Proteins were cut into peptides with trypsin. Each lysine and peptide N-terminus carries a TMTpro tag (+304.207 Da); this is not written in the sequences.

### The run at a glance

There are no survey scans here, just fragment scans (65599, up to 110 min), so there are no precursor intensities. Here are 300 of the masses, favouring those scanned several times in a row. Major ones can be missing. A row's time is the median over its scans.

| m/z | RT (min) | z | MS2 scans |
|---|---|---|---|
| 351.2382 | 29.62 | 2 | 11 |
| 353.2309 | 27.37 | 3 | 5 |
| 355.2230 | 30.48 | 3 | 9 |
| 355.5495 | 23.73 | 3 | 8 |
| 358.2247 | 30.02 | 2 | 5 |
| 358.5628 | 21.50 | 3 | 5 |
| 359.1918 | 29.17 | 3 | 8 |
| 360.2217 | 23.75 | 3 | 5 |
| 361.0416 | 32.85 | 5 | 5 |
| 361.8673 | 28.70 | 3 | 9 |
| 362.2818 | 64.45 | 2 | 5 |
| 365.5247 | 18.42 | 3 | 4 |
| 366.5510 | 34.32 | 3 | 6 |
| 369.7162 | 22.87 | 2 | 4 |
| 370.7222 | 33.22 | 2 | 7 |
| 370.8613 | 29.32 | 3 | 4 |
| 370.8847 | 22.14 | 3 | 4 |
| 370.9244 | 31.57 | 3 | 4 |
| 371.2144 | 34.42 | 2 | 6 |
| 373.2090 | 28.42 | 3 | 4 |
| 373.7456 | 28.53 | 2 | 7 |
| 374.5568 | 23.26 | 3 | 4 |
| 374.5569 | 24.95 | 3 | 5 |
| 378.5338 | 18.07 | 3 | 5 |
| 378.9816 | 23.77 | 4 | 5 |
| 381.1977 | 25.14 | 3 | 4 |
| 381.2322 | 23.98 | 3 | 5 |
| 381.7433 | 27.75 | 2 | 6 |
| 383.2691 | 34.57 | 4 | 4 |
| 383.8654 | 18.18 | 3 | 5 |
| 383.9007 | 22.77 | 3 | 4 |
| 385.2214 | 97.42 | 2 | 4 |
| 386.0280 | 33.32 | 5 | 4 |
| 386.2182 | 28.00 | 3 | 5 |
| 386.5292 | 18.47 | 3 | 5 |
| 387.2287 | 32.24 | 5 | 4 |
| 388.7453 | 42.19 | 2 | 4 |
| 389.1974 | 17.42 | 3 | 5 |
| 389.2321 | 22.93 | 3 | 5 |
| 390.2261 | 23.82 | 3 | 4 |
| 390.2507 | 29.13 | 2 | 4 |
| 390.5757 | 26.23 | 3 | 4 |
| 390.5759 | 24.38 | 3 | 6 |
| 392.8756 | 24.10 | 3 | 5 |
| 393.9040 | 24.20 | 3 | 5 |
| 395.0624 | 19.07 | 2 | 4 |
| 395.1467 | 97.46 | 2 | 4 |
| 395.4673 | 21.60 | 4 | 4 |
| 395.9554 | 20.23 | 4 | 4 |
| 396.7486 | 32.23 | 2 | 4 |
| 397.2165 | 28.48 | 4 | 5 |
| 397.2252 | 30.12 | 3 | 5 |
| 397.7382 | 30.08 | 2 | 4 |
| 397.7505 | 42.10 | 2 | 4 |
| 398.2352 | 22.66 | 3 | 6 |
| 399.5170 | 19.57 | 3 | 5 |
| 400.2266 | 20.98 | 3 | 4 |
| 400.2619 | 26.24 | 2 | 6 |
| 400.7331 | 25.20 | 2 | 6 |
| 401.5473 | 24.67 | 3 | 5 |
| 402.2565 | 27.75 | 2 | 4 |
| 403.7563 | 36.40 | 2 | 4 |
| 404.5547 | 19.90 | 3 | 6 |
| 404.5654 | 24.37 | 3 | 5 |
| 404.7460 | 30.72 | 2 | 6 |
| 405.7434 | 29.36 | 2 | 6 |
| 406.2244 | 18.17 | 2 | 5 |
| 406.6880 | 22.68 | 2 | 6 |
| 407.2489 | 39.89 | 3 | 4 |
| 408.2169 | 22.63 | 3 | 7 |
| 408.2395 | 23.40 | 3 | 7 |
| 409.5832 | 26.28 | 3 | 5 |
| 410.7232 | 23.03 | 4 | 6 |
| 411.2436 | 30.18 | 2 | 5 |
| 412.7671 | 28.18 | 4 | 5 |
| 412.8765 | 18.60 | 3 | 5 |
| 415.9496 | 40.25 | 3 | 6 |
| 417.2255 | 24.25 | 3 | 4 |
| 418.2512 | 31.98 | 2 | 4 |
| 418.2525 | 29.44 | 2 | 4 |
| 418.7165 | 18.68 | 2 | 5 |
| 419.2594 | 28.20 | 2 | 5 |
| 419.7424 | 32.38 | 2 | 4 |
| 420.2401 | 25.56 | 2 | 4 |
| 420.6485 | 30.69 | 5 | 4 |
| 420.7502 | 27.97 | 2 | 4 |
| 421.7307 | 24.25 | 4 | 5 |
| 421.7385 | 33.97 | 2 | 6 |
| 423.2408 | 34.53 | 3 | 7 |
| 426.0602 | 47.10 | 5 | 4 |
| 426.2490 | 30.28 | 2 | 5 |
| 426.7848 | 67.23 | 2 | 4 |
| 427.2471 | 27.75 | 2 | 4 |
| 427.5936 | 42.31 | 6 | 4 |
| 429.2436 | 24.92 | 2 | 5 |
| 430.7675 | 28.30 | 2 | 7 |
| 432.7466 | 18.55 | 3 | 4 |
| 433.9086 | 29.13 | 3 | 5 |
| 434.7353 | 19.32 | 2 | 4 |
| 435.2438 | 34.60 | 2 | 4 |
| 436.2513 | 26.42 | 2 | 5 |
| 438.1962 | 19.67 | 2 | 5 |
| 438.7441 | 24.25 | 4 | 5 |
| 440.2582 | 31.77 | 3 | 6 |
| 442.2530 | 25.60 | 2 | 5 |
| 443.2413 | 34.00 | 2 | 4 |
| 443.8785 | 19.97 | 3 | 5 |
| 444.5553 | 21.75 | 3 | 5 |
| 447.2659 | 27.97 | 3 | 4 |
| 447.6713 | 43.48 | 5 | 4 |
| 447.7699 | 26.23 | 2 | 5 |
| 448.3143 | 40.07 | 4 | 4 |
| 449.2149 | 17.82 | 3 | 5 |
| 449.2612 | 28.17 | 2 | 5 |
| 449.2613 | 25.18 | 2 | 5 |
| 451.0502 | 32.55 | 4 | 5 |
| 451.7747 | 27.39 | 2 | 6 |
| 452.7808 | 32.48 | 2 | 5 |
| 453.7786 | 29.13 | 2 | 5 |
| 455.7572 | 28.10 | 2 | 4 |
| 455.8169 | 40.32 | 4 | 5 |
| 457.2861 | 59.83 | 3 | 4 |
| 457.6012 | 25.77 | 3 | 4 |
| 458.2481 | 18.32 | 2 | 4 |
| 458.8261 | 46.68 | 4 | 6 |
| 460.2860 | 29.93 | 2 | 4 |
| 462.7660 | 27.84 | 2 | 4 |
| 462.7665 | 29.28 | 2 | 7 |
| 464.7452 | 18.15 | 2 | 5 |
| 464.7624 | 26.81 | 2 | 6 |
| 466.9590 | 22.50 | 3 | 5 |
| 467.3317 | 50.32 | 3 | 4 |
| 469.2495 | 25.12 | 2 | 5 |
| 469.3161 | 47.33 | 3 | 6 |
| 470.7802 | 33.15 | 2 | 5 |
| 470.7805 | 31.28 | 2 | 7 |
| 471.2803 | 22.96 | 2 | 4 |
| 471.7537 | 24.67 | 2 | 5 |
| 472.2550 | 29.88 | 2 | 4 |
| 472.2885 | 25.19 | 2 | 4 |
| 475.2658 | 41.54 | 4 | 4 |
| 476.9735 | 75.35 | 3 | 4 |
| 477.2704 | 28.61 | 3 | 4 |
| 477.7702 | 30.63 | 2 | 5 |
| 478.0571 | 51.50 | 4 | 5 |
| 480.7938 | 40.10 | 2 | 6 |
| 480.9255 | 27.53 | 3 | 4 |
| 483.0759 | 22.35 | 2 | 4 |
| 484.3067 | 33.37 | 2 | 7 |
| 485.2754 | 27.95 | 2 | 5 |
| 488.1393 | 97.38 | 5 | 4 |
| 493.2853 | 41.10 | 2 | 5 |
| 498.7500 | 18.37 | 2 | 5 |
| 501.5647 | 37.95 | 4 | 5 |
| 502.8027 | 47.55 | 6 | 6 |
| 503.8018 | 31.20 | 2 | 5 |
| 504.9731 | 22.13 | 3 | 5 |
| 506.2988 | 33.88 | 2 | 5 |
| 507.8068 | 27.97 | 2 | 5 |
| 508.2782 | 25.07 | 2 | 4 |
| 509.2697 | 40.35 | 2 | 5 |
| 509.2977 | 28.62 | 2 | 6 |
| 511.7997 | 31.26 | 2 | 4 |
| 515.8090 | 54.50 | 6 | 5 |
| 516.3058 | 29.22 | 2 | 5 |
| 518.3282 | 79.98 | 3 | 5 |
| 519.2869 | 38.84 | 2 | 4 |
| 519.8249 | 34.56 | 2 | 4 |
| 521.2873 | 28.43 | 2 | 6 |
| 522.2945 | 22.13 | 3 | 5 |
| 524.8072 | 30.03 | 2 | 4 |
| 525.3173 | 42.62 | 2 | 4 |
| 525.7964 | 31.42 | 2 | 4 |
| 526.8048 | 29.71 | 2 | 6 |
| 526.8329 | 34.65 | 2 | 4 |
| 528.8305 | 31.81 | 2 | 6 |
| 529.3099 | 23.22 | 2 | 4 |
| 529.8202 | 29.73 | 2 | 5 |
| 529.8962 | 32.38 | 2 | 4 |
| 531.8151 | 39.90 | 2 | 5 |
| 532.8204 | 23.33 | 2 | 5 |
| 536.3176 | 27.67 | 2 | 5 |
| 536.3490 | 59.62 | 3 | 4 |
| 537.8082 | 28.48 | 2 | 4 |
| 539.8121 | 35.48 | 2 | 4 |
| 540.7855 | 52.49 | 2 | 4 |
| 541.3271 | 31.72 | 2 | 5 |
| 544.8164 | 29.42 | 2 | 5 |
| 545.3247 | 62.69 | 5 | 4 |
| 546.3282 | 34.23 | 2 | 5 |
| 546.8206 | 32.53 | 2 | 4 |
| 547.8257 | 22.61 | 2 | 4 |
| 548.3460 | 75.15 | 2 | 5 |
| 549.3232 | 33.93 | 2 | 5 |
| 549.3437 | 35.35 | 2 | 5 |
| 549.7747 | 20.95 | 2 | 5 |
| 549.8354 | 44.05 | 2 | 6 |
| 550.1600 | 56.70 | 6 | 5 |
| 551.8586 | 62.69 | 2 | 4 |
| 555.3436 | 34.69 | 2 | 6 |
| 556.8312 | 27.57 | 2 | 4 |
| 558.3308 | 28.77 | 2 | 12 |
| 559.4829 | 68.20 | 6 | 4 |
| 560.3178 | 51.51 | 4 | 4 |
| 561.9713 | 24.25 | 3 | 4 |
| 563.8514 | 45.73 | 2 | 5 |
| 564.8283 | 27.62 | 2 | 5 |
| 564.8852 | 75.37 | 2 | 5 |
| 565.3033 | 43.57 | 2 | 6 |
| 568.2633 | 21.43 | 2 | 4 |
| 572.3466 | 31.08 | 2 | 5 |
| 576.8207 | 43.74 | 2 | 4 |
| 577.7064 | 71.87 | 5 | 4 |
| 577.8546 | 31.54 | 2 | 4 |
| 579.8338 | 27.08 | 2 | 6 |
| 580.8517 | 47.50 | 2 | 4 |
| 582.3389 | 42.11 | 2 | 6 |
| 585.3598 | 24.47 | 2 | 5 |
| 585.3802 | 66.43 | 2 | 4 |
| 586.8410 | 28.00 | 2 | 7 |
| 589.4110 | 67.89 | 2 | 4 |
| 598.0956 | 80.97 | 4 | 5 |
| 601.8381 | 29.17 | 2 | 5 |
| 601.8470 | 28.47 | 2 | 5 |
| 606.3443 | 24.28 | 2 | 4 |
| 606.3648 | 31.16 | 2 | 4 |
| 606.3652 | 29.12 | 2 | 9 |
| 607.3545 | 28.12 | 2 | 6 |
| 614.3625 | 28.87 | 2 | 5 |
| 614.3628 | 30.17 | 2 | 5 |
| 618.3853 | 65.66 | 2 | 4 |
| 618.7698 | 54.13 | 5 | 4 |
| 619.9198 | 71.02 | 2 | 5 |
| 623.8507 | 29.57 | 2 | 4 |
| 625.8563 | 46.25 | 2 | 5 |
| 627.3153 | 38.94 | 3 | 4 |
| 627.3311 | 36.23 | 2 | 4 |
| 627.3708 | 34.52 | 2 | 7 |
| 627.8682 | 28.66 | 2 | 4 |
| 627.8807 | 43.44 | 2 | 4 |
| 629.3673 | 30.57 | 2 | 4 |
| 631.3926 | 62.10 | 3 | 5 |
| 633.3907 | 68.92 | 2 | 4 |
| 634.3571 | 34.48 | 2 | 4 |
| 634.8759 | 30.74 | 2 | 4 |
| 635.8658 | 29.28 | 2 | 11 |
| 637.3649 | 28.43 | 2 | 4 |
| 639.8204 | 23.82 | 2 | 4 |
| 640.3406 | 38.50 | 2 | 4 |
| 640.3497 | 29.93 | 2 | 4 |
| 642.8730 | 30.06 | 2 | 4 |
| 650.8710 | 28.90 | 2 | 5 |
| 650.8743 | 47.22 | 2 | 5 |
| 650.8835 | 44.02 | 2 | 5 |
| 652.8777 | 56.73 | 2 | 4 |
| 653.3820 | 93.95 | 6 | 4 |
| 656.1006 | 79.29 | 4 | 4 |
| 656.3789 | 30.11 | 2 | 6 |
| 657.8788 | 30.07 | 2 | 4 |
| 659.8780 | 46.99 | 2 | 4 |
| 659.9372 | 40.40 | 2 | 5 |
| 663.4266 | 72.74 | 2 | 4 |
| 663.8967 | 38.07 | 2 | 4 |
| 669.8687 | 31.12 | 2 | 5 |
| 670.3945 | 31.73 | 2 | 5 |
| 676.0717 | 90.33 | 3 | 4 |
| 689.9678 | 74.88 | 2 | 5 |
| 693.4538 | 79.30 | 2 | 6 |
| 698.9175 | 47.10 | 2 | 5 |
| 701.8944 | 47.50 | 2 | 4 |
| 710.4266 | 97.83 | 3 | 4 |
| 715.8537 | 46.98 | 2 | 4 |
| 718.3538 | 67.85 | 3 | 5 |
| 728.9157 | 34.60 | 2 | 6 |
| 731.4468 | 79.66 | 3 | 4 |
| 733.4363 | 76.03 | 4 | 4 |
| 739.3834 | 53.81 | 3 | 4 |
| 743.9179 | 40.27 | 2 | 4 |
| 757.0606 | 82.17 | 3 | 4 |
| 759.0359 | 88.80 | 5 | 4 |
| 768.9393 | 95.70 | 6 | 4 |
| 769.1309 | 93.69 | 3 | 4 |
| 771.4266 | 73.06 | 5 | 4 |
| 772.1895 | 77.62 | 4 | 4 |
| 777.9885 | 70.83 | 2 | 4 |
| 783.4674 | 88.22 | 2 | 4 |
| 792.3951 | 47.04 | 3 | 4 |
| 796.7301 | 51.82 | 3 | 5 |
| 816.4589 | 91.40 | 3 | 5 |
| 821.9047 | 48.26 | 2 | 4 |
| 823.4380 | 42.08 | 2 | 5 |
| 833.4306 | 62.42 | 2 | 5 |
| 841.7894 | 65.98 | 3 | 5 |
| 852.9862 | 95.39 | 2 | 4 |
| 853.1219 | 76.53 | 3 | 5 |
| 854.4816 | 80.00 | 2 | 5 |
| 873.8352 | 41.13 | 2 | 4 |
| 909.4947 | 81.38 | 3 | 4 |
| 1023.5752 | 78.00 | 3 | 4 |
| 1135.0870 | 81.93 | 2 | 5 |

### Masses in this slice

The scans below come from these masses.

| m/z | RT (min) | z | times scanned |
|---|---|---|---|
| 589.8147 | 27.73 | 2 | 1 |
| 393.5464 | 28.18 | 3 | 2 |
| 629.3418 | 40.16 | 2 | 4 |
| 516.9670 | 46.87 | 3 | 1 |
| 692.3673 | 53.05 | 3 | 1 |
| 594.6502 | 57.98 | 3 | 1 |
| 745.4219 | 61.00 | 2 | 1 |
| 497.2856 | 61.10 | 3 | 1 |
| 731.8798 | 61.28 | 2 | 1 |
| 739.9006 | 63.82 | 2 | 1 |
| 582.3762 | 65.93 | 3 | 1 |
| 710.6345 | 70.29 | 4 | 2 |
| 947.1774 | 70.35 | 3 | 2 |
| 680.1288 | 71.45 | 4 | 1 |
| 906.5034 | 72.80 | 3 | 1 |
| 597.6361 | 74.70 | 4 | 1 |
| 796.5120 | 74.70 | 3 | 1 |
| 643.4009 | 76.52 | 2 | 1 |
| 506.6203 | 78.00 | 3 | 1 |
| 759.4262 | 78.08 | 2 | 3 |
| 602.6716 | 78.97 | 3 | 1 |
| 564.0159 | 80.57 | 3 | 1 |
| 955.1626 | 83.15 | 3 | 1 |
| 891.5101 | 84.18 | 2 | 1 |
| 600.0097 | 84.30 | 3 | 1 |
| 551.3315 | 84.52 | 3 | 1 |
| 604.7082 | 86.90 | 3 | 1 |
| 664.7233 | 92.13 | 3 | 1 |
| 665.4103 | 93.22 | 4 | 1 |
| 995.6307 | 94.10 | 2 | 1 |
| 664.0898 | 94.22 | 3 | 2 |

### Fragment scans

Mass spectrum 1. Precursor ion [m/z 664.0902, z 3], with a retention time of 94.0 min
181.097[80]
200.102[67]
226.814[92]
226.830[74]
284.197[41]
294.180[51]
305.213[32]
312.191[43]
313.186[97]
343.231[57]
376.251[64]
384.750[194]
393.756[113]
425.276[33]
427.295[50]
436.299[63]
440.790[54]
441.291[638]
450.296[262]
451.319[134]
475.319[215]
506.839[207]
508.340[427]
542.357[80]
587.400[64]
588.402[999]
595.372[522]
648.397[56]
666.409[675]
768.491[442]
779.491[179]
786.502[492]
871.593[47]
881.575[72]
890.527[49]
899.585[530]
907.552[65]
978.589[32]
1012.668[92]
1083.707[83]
Interpretation: AVIPTIIAQIASGK (confident)
Peak identities: 451.32 [y1], 508.34 [y2], 595.37 [y3], 666.41 [y4], 779.49 [y5], 907.55 [y6], 978.59 [y7], 376.25 [b1], 475.32 [b2], 588.40 [b3], 786.50 [b5], 899.59 [b6], 1012.67 [b7], 1083.71 [b8], 648.40 [y4-H2O], 890.53 [y6-NH3], 768.49 [b5-H2O], 881.58 [b6-H2O], 871.59 [a6], 200.10 [int AQ], 294.18 [int IPT-H2O], 312.19 [int IPT], 313.19 [int IAQ], 425.28 [int IPTI], 305.21 [intact tag]

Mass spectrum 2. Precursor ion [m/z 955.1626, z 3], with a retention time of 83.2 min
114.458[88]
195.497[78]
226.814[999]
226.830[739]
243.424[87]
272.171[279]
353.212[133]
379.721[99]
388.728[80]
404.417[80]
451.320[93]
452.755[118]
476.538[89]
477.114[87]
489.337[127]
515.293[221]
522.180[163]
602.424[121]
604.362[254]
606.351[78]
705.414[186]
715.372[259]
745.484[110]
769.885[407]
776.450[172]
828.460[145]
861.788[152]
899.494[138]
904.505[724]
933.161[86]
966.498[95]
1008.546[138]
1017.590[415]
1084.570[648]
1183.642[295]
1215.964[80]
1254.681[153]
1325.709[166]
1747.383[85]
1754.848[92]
Interpretation: AIDTAQIYDNEAAVGQAIAESGVPR (confident)
Peak identities: 272.17 [y2], 515.29 [y5], 715.37 [y7], 828.46 [y8], 899.49 [y9], 1084.57 [y11], 1183.64 [y12], 1254.68 [y13], 1325.71 [y14], 489.34 [b2], 604.36 [b3], 705.41 [b4], 776.45 [b5], 904.51 [b6], 1017.59 [b7], 522.18 [int YDNE]

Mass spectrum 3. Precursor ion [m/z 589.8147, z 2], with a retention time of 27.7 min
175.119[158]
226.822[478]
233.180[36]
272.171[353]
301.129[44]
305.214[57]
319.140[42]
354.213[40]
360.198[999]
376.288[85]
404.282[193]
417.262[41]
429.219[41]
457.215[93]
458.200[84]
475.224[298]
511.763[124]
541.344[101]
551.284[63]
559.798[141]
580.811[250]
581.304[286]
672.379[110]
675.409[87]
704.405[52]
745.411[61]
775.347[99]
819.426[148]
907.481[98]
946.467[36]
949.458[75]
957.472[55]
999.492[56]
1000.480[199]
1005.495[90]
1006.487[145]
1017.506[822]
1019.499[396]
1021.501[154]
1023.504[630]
Interpretation: VHYN[Deamidated]GQR (confident)
Peak identities: 175.12 [y1], 360.20 [y3], 475.22 [y4], 775.35 [y6], 404.28 [b1], 541.34 [b2], 704.41 [b3], 819.43 [b4], 457.22 [y4-H2O], 458.20 [y4-NH3], 376.29 [a1], 580.81 [precursor-H2O²⁺], 581.30 [precursor-NH3²⁺], 305.21 [intact tag]

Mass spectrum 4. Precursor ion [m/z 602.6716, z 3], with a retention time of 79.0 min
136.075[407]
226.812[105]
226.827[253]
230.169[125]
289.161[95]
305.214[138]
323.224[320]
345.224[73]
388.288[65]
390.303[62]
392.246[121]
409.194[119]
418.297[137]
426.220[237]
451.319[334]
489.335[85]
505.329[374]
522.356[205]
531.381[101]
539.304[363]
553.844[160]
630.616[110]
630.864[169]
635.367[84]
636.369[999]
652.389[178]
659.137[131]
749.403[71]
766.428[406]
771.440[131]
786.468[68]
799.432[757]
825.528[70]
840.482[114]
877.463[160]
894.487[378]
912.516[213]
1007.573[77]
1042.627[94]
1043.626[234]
Interpretation: SLMYIQNIIHNR (confident)
Peak identities: 289.16 [y2], 426.22 [y3], 539.30 [y4], 652.39 [y5], 766.43 [y6], 894.49 [y7], 1007.57 [y8], 392.25 [b1], 505.33 [b2], 636.37 [b3], 799.43 [b4], 912.52 [b5], 409.19 [y3-NH3], 749.40 [y6-NH3], 877.46 [y7-NH3], 771.44 [a4], 136.08 [Imm-Y], 305.21 [intact tag]

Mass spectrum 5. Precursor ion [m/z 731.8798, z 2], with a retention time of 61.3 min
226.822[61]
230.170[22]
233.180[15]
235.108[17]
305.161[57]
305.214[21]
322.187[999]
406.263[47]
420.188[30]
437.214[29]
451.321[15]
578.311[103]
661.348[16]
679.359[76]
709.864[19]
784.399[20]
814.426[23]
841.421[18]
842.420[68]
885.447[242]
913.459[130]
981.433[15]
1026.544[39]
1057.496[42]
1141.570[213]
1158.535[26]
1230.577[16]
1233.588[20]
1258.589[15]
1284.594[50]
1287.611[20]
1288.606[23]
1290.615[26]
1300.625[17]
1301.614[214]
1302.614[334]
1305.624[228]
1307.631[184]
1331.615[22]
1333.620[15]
Interpretation: TGDTYAIDFR (confident)
Peak identities: 322.19 [y2], 437.21 [y3], 784.40 [y6], 885.45 [y7], 1057.50 [y9], 406.26 [b1], 578.31 [b3], 679.36 [b4], 842.42 [b5], 913.46 [b6], 1026.54 [b7], 1141.57 [b8], 305.16 [y2-NH3], 420.19 [y3-NH3], 661.35 [b4-H2O], 814.43 [a5], 235.11 [int YA], 305.21 [intact tag]

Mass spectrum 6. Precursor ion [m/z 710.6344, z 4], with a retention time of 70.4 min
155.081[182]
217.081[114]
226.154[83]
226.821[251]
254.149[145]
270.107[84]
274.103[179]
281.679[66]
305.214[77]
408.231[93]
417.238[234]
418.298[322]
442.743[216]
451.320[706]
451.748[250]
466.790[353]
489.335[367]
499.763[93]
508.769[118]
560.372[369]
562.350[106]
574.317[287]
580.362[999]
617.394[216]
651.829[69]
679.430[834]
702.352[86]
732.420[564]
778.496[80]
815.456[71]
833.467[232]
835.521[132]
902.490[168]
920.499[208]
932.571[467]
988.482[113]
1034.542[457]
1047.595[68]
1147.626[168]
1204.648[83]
Interpretation: IAAGDTSNLGDTSTLADPGVVEK (confident)
Peak identities: 451.32 [y1], 580.36 [y2], 679.43 [y3], 778.50 [y4], 835.52 [y5], 932.57 [y6], 466.79 [y6²⁺], 1047.60 [y7], 418.30 [b1], 489.34 [b2], 560.37 [b3], 617.39 [b4], 732.42 [b5], 833.47 [b6], 920.50 [b7], 1034.54 [b8], 1147.63 [b9], 1204.65 [b10], 562.35 [y2-H2O], 281.68 [y2-H2O²⁺], 815.46 [b6-H2O], 902.49 [b7-H2O], 155.08 [int PG], 217.08 [int DT], 254.15 [int PGV], 270.11 [int DPG], 274.10 [int GDT], 305.21 [intact tag]

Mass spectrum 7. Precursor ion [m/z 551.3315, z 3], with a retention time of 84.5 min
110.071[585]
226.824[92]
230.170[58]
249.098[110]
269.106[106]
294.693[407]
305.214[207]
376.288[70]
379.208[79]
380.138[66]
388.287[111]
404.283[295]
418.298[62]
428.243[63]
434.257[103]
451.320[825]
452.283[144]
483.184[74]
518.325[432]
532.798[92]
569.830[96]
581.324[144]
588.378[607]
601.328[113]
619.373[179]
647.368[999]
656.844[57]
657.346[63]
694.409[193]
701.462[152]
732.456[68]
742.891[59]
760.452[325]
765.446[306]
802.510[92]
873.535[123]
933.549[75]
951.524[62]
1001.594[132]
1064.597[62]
Interpretation: EFLAWLHK (confident)
Peak identities: 451.32 [y1], 588.38 [y2], 294.69 [y2²⁺], 701.46 [y3], 434.26 [b1], 581.32 [b2], 694.41 [b3], 765.45 [b4], 951.52 [b5], 110.07 [Imm-H], 305.21 [intact tag]
Probable co-eluting peptide: VNEILQHMMTLHK, 4+, precursor 551.31. Ions: 518.33 [b2], 647.37 [b3], 760.45 [b4], 802.51 [y4], 873.54 [b5], 933.55 [y5], 1001.59 [b6], 1064.60 [y6]

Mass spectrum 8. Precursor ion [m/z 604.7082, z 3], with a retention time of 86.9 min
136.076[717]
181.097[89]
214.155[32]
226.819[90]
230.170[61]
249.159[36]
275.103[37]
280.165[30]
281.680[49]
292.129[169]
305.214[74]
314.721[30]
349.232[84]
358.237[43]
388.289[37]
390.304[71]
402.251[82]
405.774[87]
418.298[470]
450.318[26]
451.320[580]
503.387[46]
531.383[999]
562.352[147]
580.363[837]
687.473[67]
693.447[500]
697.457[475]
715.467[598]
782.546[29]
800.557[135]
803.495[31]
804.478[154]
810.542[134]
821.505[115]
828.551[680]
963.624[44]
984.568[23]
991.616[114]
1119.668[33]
Interpretation: LLPSLYQLEK (confident)
Peak identities: 451.32 [y1], 580.36 [y2], 693.45 [y3], 821.51 [y4], 984.57 [y5], 418.30 [b1], 531.38 [b2], 715.47 [b4], 828.55 [b5], 991.62 [b6], 1119.67 [b7], 562.35 [y2-H2O], 281.68 [y2-H2O²⁺], 803.50 [y4-H2O], 804.48 [y4-NH3], 402.25 [y4-H2O²⁺], 697.46 [b4-H2O], 810.54 [b5-H2O], 390.30 [a1], 503.39 [a2], 687.47 [a4], 800.56 [a5], 963.62 [a6], 292.13 [int YQ], 136.08 [Imm-Y], 305.21 [intact tag]

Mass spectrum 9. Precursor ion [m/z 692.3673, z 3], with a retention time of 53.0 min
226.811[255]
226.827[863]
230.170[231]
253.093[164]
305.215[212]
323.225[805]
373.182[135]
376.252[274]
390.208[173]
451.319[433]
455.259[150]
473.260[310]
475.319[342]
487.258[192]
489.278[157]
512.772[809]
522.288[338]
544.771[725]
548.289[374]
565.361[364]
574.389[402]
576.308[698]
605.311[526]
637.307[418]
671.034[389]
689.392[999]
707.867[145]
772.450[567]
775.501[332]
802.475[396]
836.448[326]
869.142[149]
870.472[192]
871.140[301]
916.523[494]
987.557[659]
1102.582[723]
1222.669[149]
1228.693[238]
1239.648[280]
Interpretation: AVVM[Oxidation]DHDANIISVSQR (confident)
Peak identities: 390.21 [y3], 489.28 [y4], 576.31 [y5], 689.39 [y6], 802.48 [y7], 916.52 [y8], 987.56 [y9], 1102.58 [y10], 1239.65 [y11], 376.25 [b1], 475.32 [b2], 574.39 [b3], 836.45 [b5], 487.26 [b6²⁺], 544.77 [b7²⁺], 637.31 [b9²⁺], 373.18 [y3-NH3], 772.45 [b5-CH4SO], 671.03 [precursor-CH4SO³⁺], 253.09 [int DH], 305.22 [intact tag]

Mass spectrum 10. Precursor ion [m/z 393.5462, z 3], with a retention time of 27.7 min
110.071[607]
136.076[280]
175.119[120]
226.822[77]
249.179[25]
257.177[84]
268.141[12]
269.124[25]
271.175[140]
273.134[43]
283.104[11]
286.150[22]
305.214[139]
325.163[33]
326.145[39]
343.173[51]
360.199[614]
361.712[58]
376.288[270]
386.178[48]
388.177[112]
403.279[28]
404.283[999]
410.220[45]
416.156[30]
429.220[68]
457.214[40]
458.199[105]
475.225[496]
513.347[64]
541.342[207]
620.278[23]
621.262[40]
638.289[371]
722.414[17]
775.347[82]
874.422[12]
Same neutral mass as scan 3, in a different charge state and at about the same time. Shared peaks include scan 3's b1, b2, y1, y3, y4 and y6.
Interpretation: VHYN[Deamidated]GQR (confident)
Peak identities: 175.12 [y1], 360.20 [y3], 475.23 [y4], 638.29 [y5], 775.35 [y6], 388.18 [y6²⁺], 404.28 [b1], 541.34 [b2], 271.18 [b2²⁺], 410.22 [b4²⁺], 286.15 [y2-NH3], 343.17 [y3-NH3], 457.21 [y4-H2O], 458.20 [y4-NH3], 621.26 [y5-NH3], 376.29 [a1], 513.35 [a2], 416.16 [int HYN[Deamidated]], 110.07 [Imm-H], 136.08 [Imm-Y], 305.21 [intact tag]

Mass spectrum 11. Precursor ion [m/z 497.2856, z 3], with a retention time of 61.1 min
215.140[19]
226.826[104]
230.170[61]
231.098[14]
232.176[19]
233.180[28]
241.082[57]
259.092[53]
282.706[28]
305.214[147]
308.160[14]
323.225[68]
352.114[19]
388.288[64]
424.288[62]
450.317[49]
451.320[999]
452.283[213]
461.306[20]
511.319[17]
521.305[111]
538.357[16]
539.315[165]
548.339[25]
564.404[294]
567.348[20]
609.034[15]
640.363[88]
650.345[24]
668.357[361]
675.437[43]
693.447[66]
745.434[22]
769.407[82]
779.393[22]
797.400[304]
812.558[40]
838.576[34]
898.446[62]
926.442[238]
Interpretation: FSEEELK (confident)
Peak identities: 451.32 [y1], 564.40 [y2], 282.71 [y2²⁺], 693.45 [y3], 452.28 [b1], 539.32 [b2], 668.36 [b3], 797.40 [b4], 926.44 [b5], 675.44 [y3-H2O], 521.31 [b2-H2O], 650.35 [b3-H2O], 779.39 [b4-H2O], 424.29 [a1], 511.32 [a2], 640.36 [a3], 769.41 [a4], 898.45 [a5], 231.10 [int EE-CO], 241.08 [int EE-H2O], 259.09 [int EE], 305.21 [intact tag]

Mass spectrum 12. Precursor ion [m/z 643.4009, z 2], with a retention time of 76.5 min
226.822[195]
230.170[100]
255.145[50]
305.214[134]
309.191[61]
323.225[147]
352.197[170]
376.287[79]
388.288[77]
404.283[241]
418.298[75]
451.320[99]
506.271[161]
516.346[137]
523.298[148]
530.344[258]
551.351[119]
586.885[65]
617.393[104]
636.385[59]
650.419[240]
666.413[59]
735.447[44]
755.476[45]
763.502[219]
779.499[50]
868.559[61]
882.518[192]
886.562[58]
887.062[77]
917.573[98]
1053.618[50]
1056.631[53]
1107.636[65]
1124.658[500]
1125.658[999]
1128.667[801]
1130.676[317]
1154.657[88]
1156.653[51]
Interpretation: VFVLPGPPR (confident)
Peak identities: 523.30 [y5], 636.39 [y6], 735.45 [y7], 882.52 [y8], 404.28 [b1], 551.35 [b2], 650.42 [b3], 763.50 [b4], 917.57 [b6], 255.15 [y2-NH3], 352.20 [y3-NH3], 506.27 [y5-NH3], 376.29 [a1], 305.21 [intact tag]

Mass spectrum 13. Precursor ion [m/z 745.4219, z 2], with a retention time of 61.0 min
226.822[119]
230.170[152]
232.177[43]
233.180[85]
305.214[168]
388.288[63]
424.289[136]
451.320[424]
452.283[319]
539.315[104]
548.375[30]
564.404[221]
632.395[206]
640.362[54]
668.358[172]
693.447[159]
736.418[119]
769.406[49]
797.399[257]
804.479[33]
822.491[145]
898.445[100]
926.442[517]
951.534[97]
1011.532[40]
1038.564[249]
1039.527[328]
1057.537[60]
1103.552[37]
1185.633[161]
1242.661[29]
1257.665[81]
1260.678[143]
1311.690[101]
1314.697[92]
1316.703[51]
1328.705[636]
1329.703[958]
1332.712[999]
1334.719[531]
Same neutral mass as scan 11, in a different charge state and at about the same time. Shared peaks include that scan's b1, b2, b3, b4, b5, y1, y2 and y3.
Interpretation: FSEEELK (confident)
Peak identities: 451.32 [y1], 564.40 [y2], 693.45 [y3], 822.49 [y4], 951.53 [y5], 1038.56 [y6], 452.28 [b1], 539.32 [b2], 668.36 [b3], 797.40 [b4], 926.44 [b5], 1039.53 [b6], 804.48 [y4-H2O], 424.29 [a1], 640.36 [a3], 769.41 [a4], 898.45 [a5], 1011.53 [a6], 736.42 [precursor-H2O²⁺], 305.21 [intact tag]

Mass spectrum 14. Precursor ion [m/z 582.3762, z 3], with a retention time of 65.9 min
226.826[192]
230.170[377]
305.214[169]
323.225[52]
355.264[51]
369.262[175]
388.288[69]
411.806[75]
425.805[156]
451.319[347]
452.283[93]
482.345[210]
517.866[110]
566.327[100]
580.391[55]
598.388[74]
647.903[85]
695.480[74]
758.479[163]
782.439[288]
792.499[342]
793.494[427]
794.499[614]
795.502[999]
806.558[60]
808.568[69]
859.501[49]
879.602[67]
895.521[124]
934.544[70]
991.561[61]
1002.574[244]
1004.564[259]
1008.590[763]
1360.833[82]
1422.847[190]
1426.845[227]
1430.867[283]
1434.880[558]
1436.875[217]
Interpretation: KLLAEMK (confident)
Peak identities: 451.32 [y1], 782.44 [y4], 895.52 [y5], 369.26 [b1²⁺], 425.81 [b2²⁺], 482.35 [b3²⁺], 517.87 [b4²⁺], 647.90 [b6²⁺], 305.21 [intact tag]

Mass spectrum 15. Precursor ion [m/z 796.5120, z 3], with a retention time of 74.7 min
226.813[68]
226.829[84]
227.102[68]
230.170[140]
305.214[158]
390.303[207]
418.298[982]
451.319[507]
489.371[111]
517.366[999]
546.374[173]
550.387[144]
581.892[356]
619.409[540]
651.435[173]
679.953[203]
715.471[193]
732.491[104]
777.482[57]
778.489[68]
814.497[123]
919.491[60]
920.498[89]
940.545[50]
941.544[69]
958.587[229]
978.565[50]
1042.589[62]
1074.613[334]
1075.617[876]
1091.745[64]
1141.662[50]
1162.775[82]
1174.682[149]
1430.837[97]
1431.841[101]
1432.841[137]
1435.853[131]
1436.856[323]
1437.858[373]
Interpretation: IKLQAPVAPELPAK (confident)
Peak identities: 451.32 [y1], 619.41 [y3], 732.49 [y4], 958.59 [y6], 418.30 [b1], 1091.75 [b4], 546.37 [b4²⁺], 1162.78 [b5], 581.89 [b5²⁺], 679.95 [b7²⁺], 715.47 [b8²⁺], 390.30 [a1], 227.10 [int PE], 305.21 [intact tag]
Probable co-eluting peptide: LVPYYTVK, 2+, precursor 795.99. Ions: 517.37 [b2], 550.39 [y2], 651.44 [y3], 777.48 [b4], 814.50 [y4], 940.55 [b5], 1074.61 [y6]

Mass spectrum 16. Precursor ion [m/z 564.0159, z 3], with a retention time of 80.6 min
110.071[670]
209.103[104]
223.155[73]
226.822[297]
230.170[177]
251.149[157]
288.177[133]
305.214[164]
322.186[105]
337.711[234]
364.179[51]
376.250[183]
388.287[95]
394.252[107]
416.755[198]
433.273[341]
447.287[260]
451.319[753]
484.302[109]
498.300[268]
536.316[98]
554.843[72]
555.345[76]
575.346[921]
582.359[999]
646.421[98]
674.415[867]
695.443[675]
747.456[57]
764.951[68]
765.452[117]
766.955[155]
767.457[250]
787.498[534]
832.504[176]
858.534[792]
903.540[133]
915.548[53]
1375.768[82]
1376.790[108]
Interpretation: AAQVLAHLMK (confident)
Peak identities: 451.32 [y1], 582.36 [y2], 695.44 [y3], 832.50 [y4], 416.76 [y4²⁺], 903.54 [y5], 376.25 [b1], 447.29 [b2], 575.35 [b3], 674.42 [b4], 787.50 [b5], 858.53 [b6], 498.30 [b7²⁺], 554.84 [b8²⁺], 646.42 [a4], 209.10 [int AH], 223.16 [int HL-CO], 251.15 [int HL], 322.19 [int LAH], 110.07 [Imm-H], 305.21 [intact tag], 555.35 [b8²⁺ M+1]

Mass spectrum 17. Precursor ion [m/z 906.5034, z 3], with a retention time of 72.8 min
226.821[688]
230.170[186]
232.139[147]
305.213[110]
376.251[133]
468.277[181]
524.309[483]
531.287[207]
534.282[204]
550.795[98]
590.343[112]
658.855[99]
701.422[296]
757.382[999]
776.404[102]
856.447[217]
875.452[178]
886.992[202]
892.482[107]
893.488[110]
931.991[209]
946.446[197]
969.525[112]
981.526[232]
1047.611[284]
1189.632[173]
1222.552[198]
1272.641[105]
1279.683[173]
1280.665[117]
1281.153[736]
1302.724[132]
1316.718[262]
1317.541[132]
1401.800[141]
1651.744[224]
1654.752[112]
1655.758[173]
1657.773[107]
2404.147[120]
Interpretation: NDLQ[Deamidated]GATLAIVPGDPDRVEK (leaning)
Peak identities: 1047.61 [y6], 524.31 [y6²⁺], 1316.72 [y9], 658.86 [y9²⁺], 534.28 [b2], 776.40 [b4], 1189.63 [b9], 1302.72 [b10], 1401.80 [b11], 305.21 [intact tag]

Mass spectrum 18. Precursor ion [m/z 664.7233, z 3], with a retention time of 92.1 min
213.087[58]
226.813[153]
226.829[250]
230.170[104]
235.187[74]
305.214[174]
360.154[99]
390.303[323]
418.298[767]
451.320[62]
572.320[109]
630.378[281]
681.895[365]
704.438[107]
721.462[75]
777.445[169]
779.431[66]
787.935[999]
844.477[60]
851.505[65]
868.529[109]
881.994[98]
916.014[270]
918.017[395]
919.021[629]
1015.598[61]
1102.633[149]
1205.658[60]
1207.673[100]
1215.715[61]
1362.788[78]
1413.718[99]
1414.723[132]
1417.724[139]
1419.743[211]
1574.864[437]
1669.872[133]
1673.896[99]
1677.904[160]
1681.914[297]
Interpretation: LPDFLSFFGGKR (confident)
Peak identities: 721.46 [y4], 868.53 [y5], 1015.60 [y6], 1102.63 [y7], 1215.72 [y8], 1362.79 [y9], 681.90 [y9²⁺], 1574.86 [y11], 787.94 [y11²⁺], 418.30 [b1], 630.38 [b3], 777.45 [b4], 704.44 [y4-NH3], 851.51 [y5-NH3], 390.30 [a1], 213.09 [int PD], 360.15 [int PDF], 305.21 [intact tag]

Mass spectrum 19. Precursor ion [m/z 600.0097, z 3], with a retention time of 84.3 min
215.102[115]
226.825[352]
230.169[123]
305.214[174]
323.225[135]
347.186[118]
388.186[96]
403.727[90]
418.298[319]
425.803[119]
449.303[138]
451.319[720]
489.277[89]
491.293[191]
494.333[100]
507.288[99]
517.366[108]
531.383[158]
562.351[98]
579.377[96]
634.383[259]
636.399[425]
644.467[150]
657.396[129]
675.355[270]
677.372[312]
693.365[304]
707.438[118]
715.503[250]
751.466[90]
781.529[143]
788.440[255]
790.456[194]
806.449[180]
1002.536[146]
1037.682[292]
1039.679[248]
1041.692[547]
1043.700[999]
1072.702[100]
Interpretation: WW[Oxidation]IVDAAGQK (tentative) / W[Oxidation]WIVDAAGQK (doubtful)
Too few site-determining ions to place the modification firmly.
Peak identities, taking the likeliest candidate: 451.32 [y1], 579.38 [y2], 636.40 [y3], 707.44 [y4], 491.29 [b1], 693.37 [b2], 806.45 [b3], 562.35 [y2-NH3], 675.36 [b2-H2O], 788.44 [b3-H2O], 1002.54 [b5-H2O], 305.21 [intact tag]

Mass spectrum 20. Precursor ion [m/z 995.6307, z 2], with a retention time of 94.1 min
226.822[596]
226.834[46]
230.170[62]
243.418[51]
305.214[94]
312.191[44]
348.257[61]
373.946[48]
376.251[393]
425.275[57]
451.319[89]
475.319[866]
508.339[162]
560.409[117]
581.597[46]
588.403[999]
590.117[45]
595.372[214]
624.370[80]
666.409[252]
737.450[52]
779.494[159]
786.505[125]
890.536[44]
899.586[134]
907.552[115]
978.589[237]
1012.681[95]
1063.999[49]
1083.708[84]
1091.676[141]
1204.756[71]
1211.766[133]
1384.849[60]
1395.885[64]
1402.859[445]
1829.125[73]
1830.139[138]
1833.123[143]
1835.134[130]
Same neutral mass as scan 1, in a different charge state and at about the same time. The peaks in common include that scan's b8, y1, y2, y3, y4, y5, y6 and y7.
Interpretation: AVIPTIIAQIASGK (confident)
Peak identities: 451.32 [y1], 508.34 [y2], 595.37 [y3], 666.41 [y4], 779.49 [y5], 907.55 [y6], 978.59 [y7], 1091.68 [y8], 1204.76 [y9], 1402.86 [y11], 376.25 [b1], 475.32 [b2], 588.40 [b3], 786.51 [b5], 899.59 [b6], 1083.71 [b8], 1211.77 [b9], 1395.89 [b11], 1384.85 [y11-H2O], 348.26 [a1], 560.41 [a3], 312.19 [int IPT], 425.28 [int IPTI], 624.37 [int PTIIAQ], 305.21 [intact tag]

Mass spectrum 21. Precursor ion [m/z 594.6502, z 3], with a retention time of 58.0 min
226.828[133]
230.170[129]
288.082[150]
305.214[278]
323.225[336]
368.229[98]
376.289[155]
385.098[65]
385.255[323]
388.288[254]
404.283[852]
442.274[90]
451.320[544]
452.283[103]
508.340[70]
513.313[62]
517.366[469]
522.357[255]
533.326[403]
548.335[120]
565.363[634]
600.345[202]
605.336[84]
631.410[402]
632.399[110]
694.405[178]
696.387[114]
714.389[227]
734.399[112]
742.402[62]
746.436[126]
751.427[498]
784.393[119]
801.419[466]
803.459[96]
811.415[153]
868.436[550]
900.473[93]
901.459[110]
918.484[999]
Interpretation: VEYDGLSNSQPLR (confident)
Peak identities: 385.26 [y3], 513.31 [y4], 600.35 [y5], 714.39 [y6], 801.42 [y7], 404.28 [b1], 533.33 [b2], 696.39 [b3], 811.42 [b4], 868.44 [b5], 368.23 [y3-NH3], 784.39 [y7-NH3], 376.29 [a1], 305.21 [intact tag]

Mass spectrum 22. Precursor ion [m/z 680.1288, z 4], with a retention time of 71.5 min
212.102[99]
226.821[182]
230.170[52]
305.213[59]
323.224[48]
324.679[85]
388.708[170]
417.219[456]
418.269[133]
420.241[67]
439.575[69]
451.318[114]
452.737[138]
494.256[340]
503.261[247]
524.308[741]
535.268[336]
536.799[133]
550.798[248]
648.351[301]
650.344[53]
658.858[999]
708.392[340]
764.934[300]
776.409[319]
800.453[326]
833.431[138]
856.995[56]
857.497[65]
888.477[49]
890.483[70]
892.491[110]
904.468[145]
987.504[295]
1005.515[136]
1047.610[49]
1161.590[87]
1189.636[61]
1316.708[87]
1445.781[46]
Interpretation: N[Deamidated]DLQGATLAIVPGDPDRVEK (confident)
Peak identities: 451.32 [y1], 418.27 [y4²⁺], 1047.61 [y6], 524.31 [y6²⁺], 1316.71 [y9], 658.86 [y9²⁺], 439.58 [y9³⁺], 708.39 [y10²⁺], 764.93 [y11²⁺], 800.45 [y12²⁺], 857.00 [y13²⁺], 420.24 [b1], 535.27 [b2], 648.35 [b3], 776.41 [b4], 833.43 [b5], 904.47 [b6], 1005.52 [b7], 1189.64 [b9], 650.34 [y9-NH3²⁺], 987.50 [b7-H2O], 305.21 [intact tag], 857.50 [y13²⁺ M+1]

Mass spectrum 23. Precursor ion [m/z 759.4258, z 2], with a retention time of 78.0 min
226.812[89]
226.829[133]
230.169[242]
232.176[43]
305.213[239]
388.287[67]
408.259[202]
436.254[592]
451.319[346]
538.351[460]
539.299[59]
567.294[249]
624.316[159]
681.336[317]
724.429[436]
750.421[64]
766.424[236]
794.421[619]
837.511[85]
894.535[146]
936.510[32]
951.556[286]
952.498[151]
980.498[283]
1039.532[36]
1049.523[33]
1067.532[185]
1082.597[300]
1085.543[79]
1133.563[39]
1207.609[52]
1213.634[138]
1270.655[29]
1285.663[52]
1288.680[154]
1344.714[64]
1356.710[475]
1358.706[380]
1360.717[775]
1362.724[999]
Interpretation: MMGGLWSK (confident)
Peak identities: 451.32 [y1], 538.35 [y2], 724.43 [y3], 837.51 [y4], 894.54 [y5], 951.56 [y6], 1082.60 [y7], 436.25 [b1], 567.29 [b2], 624.32 [b3], 681.34 [b4], 794.42 [b5], 980.50 [b6], 1067.53 [b7], 1049.52 [b7-H2O], 408.26 [a1], 539.30 [a2], 766.42 [a5], 1039.53 [a7], 750.42 [precursor-H2O²⁺], 305.21 [intact tag]

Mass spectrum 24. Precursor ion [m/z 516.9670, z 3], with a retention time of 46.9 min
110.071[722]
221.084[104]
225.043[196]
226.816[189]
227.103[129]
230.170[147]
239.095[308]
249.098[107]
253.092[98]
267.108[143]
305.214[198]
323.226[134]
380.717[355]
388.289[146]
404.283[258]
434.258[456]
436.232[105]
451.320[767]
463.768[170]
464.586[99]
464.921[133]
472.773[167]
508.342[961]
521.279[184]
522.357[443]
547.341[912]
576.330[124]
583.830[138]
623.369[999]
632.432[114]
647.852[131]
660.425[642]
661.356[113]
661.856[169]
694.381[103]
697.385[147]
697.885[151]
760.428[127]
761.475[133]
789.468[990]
Interpretation: ELIEHN[Deamidated]GK (confident)
Peak identities: 451.32 [y1], 508.34 [y2], 623.37 [y3], 760.43 [y4], 380.72 [y4²⁺], 434.26 [b1], 547.34 [b2], 660.43 [b3], 789.47 [b4], 463.77 [b5²⁺], 521.28 [b6²⁺], 436.23 [y5-H2O²⁺], 632.43 [a3], 761.48 [a4], 249.10 [int EH-H2O], 253.09 [int HN[Deamidated]], 267.11 [int EH], 110.07 [Imm-H], 305.21 [intact tag]

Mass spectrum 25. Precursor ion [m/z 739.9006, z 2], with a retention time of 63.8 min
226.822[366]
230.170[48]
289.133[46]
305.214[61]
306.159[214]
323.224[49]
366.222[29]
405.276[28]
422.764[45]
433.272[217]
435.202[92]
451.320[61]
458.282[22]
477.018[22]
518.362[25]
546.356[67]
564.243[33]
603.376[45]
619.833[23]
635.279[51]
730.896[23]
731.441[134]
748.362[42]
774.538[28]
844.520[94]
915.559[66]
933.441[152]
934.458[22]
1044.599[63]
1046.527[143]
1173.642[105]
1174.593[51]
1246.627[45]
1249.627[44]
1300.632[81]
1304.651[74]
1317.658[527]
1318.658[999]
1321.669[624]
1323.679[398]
Interpretation: QIGQLAEEMR (confident)
Peak identities: 306.16 [y2], 435.20 [y3], 564.24 [y4], 635.28 [y5], 748.36 [y6], 933.44 [y8], 1046.53 [y9], 433.27 [b1], 546.36 [b2], 603.38 [b3], 731.44 [b4], 844.52 [b5], 915.56 [b6], 1044.60 [b7], 1173.64 [b8], 289.13 [y2-NH3], 405.28 [a1], 518.36 [a2], 730.90 [precursor-H2O²⁺], 305.21 [intact tag]

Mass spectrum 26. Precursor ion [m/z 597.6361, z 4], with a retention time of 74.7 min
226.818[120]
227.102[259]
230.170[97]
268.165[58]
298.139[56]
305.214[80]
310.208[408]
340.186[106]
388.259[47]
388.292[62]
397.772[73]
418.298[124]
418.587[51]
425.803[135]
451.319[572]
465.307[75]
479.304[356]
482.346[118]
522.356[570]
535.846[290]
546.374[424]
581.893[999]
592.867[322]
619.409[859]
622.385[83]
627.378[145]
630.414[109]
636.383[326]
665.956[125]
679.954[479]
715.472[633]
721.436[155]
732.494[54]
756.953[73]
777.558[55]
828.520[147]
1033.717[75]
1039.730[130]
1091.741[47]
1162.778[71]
Same neutral mass as scan 15, in a different charge state and at about the same time. Shared peaks include scan 15's b4²⁺, b5, b5²⁺, b7²⁺, b8²⁺, y1, y3 and y4.
Interpretation: IKLQAPVAPELPAK (confident)
Peak identities: 451.32 [y1], 522.36 [y2], 619.41 [y3], 310.21 [y3²⁺], 732.49 [y4], 418.30 [b1], 425.80 [b2²⁺], 482.35 [b3²⁺], 1091.74 [b4], 546.37 [b4²⁺], 1162.78 [b5], 581.89 [b5²⁺], 630.41 [b6²⁺], 679.95 [b7²⁺], 715.47 [b8²⁺], 828.52 [b10²⁺], 227.10 [int PE], 268.17 [int APV], 298.14 [int APE], 340.19 [int PEL], 305.21 [intact tag]

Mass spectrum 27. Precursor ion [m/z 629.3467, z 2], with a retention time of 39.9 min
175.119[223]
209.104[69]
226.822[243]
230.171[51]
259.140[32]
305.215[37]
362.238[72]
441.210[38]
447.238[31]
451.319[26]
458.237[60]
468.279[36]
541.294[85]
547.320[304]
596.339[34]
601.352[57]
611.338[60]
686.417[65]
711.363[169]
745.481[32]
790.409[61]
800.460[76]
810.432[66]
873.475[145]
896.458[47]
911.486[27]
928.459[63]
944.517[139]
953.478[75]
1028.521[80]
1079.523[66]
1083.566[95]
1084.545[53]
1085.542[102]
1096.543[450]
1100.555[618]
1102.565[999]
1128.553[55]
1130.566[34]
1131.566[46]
Interpretation: GPLNNPADR (leaning)
Peak identities: 175.12 [y1], 458.24 [y4], 896.46 [y8], 362.24 [b1], 686.42 [b4], 800.46 [b5], 441.21 [y4-NH3], 305.22 [intact tag]

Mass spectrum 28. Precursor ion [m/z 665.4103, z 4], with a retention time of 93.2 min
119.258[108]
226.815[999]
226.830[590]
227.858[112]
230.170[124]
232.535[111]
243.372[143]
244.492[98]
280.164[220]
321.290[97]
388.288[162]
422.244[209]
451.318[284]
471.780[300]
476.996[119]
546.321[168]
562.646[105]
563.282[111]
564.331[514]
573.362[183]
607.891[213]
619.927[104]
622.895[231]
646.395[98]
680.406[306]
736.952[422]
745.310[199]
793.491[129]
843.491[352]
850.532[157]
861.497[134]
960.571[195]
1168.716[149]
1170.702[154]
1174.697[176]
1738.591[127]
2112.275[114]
Interpretation: TGTPLSVLIIDVDKFK (confident)
Peak identities: 451.32 [y1], 573.36 [y4²⁺], 622.90 [y5²⁺], 680.41 [y6²⁺], 736.95 [y7²⁺], 793.49 [y8²⁺], 564.33 [b3], 861.50 [b6], 960.57 [b7], 546.32 [b3-H2O], 843.49 [b6-H2O], 1168.72 [b9-H2O]

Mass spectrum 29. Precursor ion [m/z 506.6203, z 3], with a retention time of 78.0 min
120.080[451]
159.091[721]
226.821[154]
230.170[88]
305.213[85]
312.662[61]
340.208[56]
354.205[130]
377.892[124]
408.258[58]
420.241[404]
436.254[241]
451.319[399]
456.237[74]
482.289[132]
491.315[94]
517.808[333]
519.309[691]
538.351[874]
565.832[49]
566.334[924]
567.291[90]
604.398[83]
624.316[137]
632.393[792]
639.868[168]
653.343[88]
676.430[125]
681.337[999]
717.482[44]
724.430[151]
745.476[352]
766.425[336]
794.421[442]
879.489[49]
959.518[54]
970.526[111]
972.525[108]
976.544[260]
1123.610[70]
Same neutral mass as scan 23, in a different charge state and at about the same time. Shared peaks include scan 23's b1, b2, b3, b4, b5, y1, y2 and y3.
Interpretation: MMGGLWSK (confident)
Peak identities: 451.32 [y1], 538.35 [y2], 724.43 [y3], 436.25 [b1], 567.29 [b2], 624.32 [b3], 681.34 [b4], 794.42 [b5], 354.21 [y3-NH3²⁺], 408.26 [a1], 653.34 [a4], 766.43 [a5], 159.09 [Imm-W], 305.21 [intact tag]

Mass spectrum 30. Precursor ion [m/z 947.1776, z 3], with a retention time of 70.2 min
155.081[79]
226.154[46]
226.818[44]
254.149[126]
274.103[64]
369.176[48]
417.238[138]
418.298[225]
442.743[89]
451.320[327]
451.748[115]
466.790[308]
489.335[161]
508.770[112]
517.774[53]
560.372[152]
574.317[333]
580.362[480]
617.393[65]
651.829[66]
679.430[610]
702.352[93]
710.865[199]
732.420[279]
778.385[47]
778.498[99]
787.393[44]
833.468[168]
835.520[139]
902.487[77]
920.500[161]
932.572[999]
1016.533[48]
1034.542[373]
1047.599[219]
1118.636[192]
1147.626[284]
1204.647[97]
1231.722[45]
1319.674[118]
Same neutral mass as scan 6, in a different charge state and at about the same time. The peaks in common include that scan's y1, y2, y3, y4, y5, y6, y6²⁺ and y7.
Interpretation: IAAGDTSNLGDTSTLADPGVVEK (confident)
Peak identities: 451.32 [y1], 580.36 [y2], 679.43 [y3], 778.50 [y4], 835.52 [y5], 932.57 [y6], 466.79 [y6²⁺], 1047.60 [y7], 1118.64 [y8], 1231.72 [y9], 418.30 [b1], 489.34 [b2], 560.37 [b3], 617.39 [b4], 732.42 [b5], 833.47 [b6], 920.50 [b7], 1034.54 [b8], 1147.63 [b9], 1204.65 [b10], 1319.67 [b11], 902.49 [b7-H2O], 1016.53 [b8-H2O], 155.08 [int PG], 254.15 [int PGV], 274.10 [int GDT], 369.18 [int DPGV]

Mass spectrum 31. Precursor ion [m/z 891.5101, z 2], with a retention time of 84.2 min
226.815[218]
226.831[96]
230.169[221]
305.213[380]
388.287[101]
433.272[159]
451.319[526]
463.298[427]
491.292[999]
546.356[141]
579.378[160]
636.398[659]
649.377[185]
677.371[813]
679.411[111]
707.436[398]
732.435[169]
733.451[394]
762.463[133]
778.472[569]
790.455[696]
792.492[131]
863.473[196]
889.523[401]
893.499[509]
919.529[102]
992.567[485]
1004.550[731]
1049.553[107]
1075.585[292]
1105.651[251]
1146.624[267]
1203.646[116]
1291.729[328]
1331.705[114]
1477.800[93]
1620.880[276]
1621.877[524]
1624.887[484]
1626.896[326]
Interpretation: WWIVDAAGQK (confident)
Peak identities: 451.32 [y1], 579.38 [y2], 636.40 [y3], 707.44 [y4], 778.47 [y5], 893.50 [y6], 992.57 [y7], 1105.65 [y8], 1291.73 [y9], 491.29 [b1], 677.37 [b2], 790.46 [b3], 889.52 [b4], 1004.55 [b5], 1075.59 [b6], 1146.62 [b7], 1203.65 [b8], 1331.71 [b9], 463.30 [a1], 649.38 [a2], 762.46 [a3], 305.21 [intact tag]

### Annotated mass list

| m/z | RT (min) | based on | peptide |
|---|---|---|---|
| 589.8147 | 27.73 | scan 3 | VHYN[Deamidated]GQR |
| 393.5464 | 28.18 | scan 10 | VHYN[Deamidated]GQR |
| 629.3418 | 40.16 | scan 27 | GPLNNPADR (uncertain) |
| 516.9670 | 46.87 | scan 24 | ELIEHN[Deamidated]GK |
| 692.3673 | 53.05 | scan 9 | AVVM[Oxidation]DHDANIISVSQR |
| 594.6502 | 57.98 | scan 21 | VEYDGLSNSQPLR |
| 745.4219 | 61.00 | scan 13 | FSEEELK |
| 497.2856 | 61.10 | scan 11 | FSEEELK |
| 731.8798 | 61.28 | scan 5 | TGDTYAIDFR |
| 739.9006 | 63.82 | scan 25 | QIGQLAEEMR |
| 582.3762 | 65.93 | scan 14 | KLLAEMK |
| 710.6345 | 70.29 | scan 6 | IAAGDTSNLGDTSTLADPGVVEK |
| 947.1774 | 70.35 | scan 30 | IAAGDTSNLGDTSTLADPGVVEK |
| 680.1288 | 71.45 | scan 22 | N[Deamidated]DLQGATLAIVPGDPDRVEK |
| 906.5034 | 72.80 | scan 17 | NDLQ[Deamidated]GATLAIVPGDPDRVEK (uncertain) |
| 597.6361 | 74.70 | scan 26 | IKLQAPVAPELPAK |
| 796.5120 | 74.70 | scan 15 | IKLQAPVAPELPAK |
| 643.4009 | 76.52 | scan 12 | VFVLPGPPR |
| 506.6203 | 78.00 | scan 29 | MMGGLWSK |
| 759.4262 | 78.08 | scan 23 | MMGGLWSK |
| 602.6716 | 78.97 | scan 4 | SLMYIQNIIHNR |
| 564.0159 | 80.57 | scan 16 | AAQVLAHLMK |
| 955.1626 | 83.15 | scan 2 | AIDTAQIYDNEAAVGQAIAESGVPR |
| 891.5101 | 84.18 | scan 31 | WWIVDAAGQK |
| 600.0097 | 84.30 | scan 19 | WW[Oxidation]IVDAAGQK (only a guess) |
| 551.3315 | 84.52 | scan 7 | EFLAWLHK |
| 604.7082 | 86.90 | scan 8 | LLPSLYQLEK |
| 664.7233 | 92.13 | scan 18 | LPDFLSFFGGKR |
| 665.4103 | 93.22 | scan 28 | TGTPLSVLIIDVDKFK |
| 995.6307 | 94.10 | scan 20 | AVIPTIIAQIASGK |
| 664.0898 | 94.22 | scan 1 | AVIPTIIAQIASGK |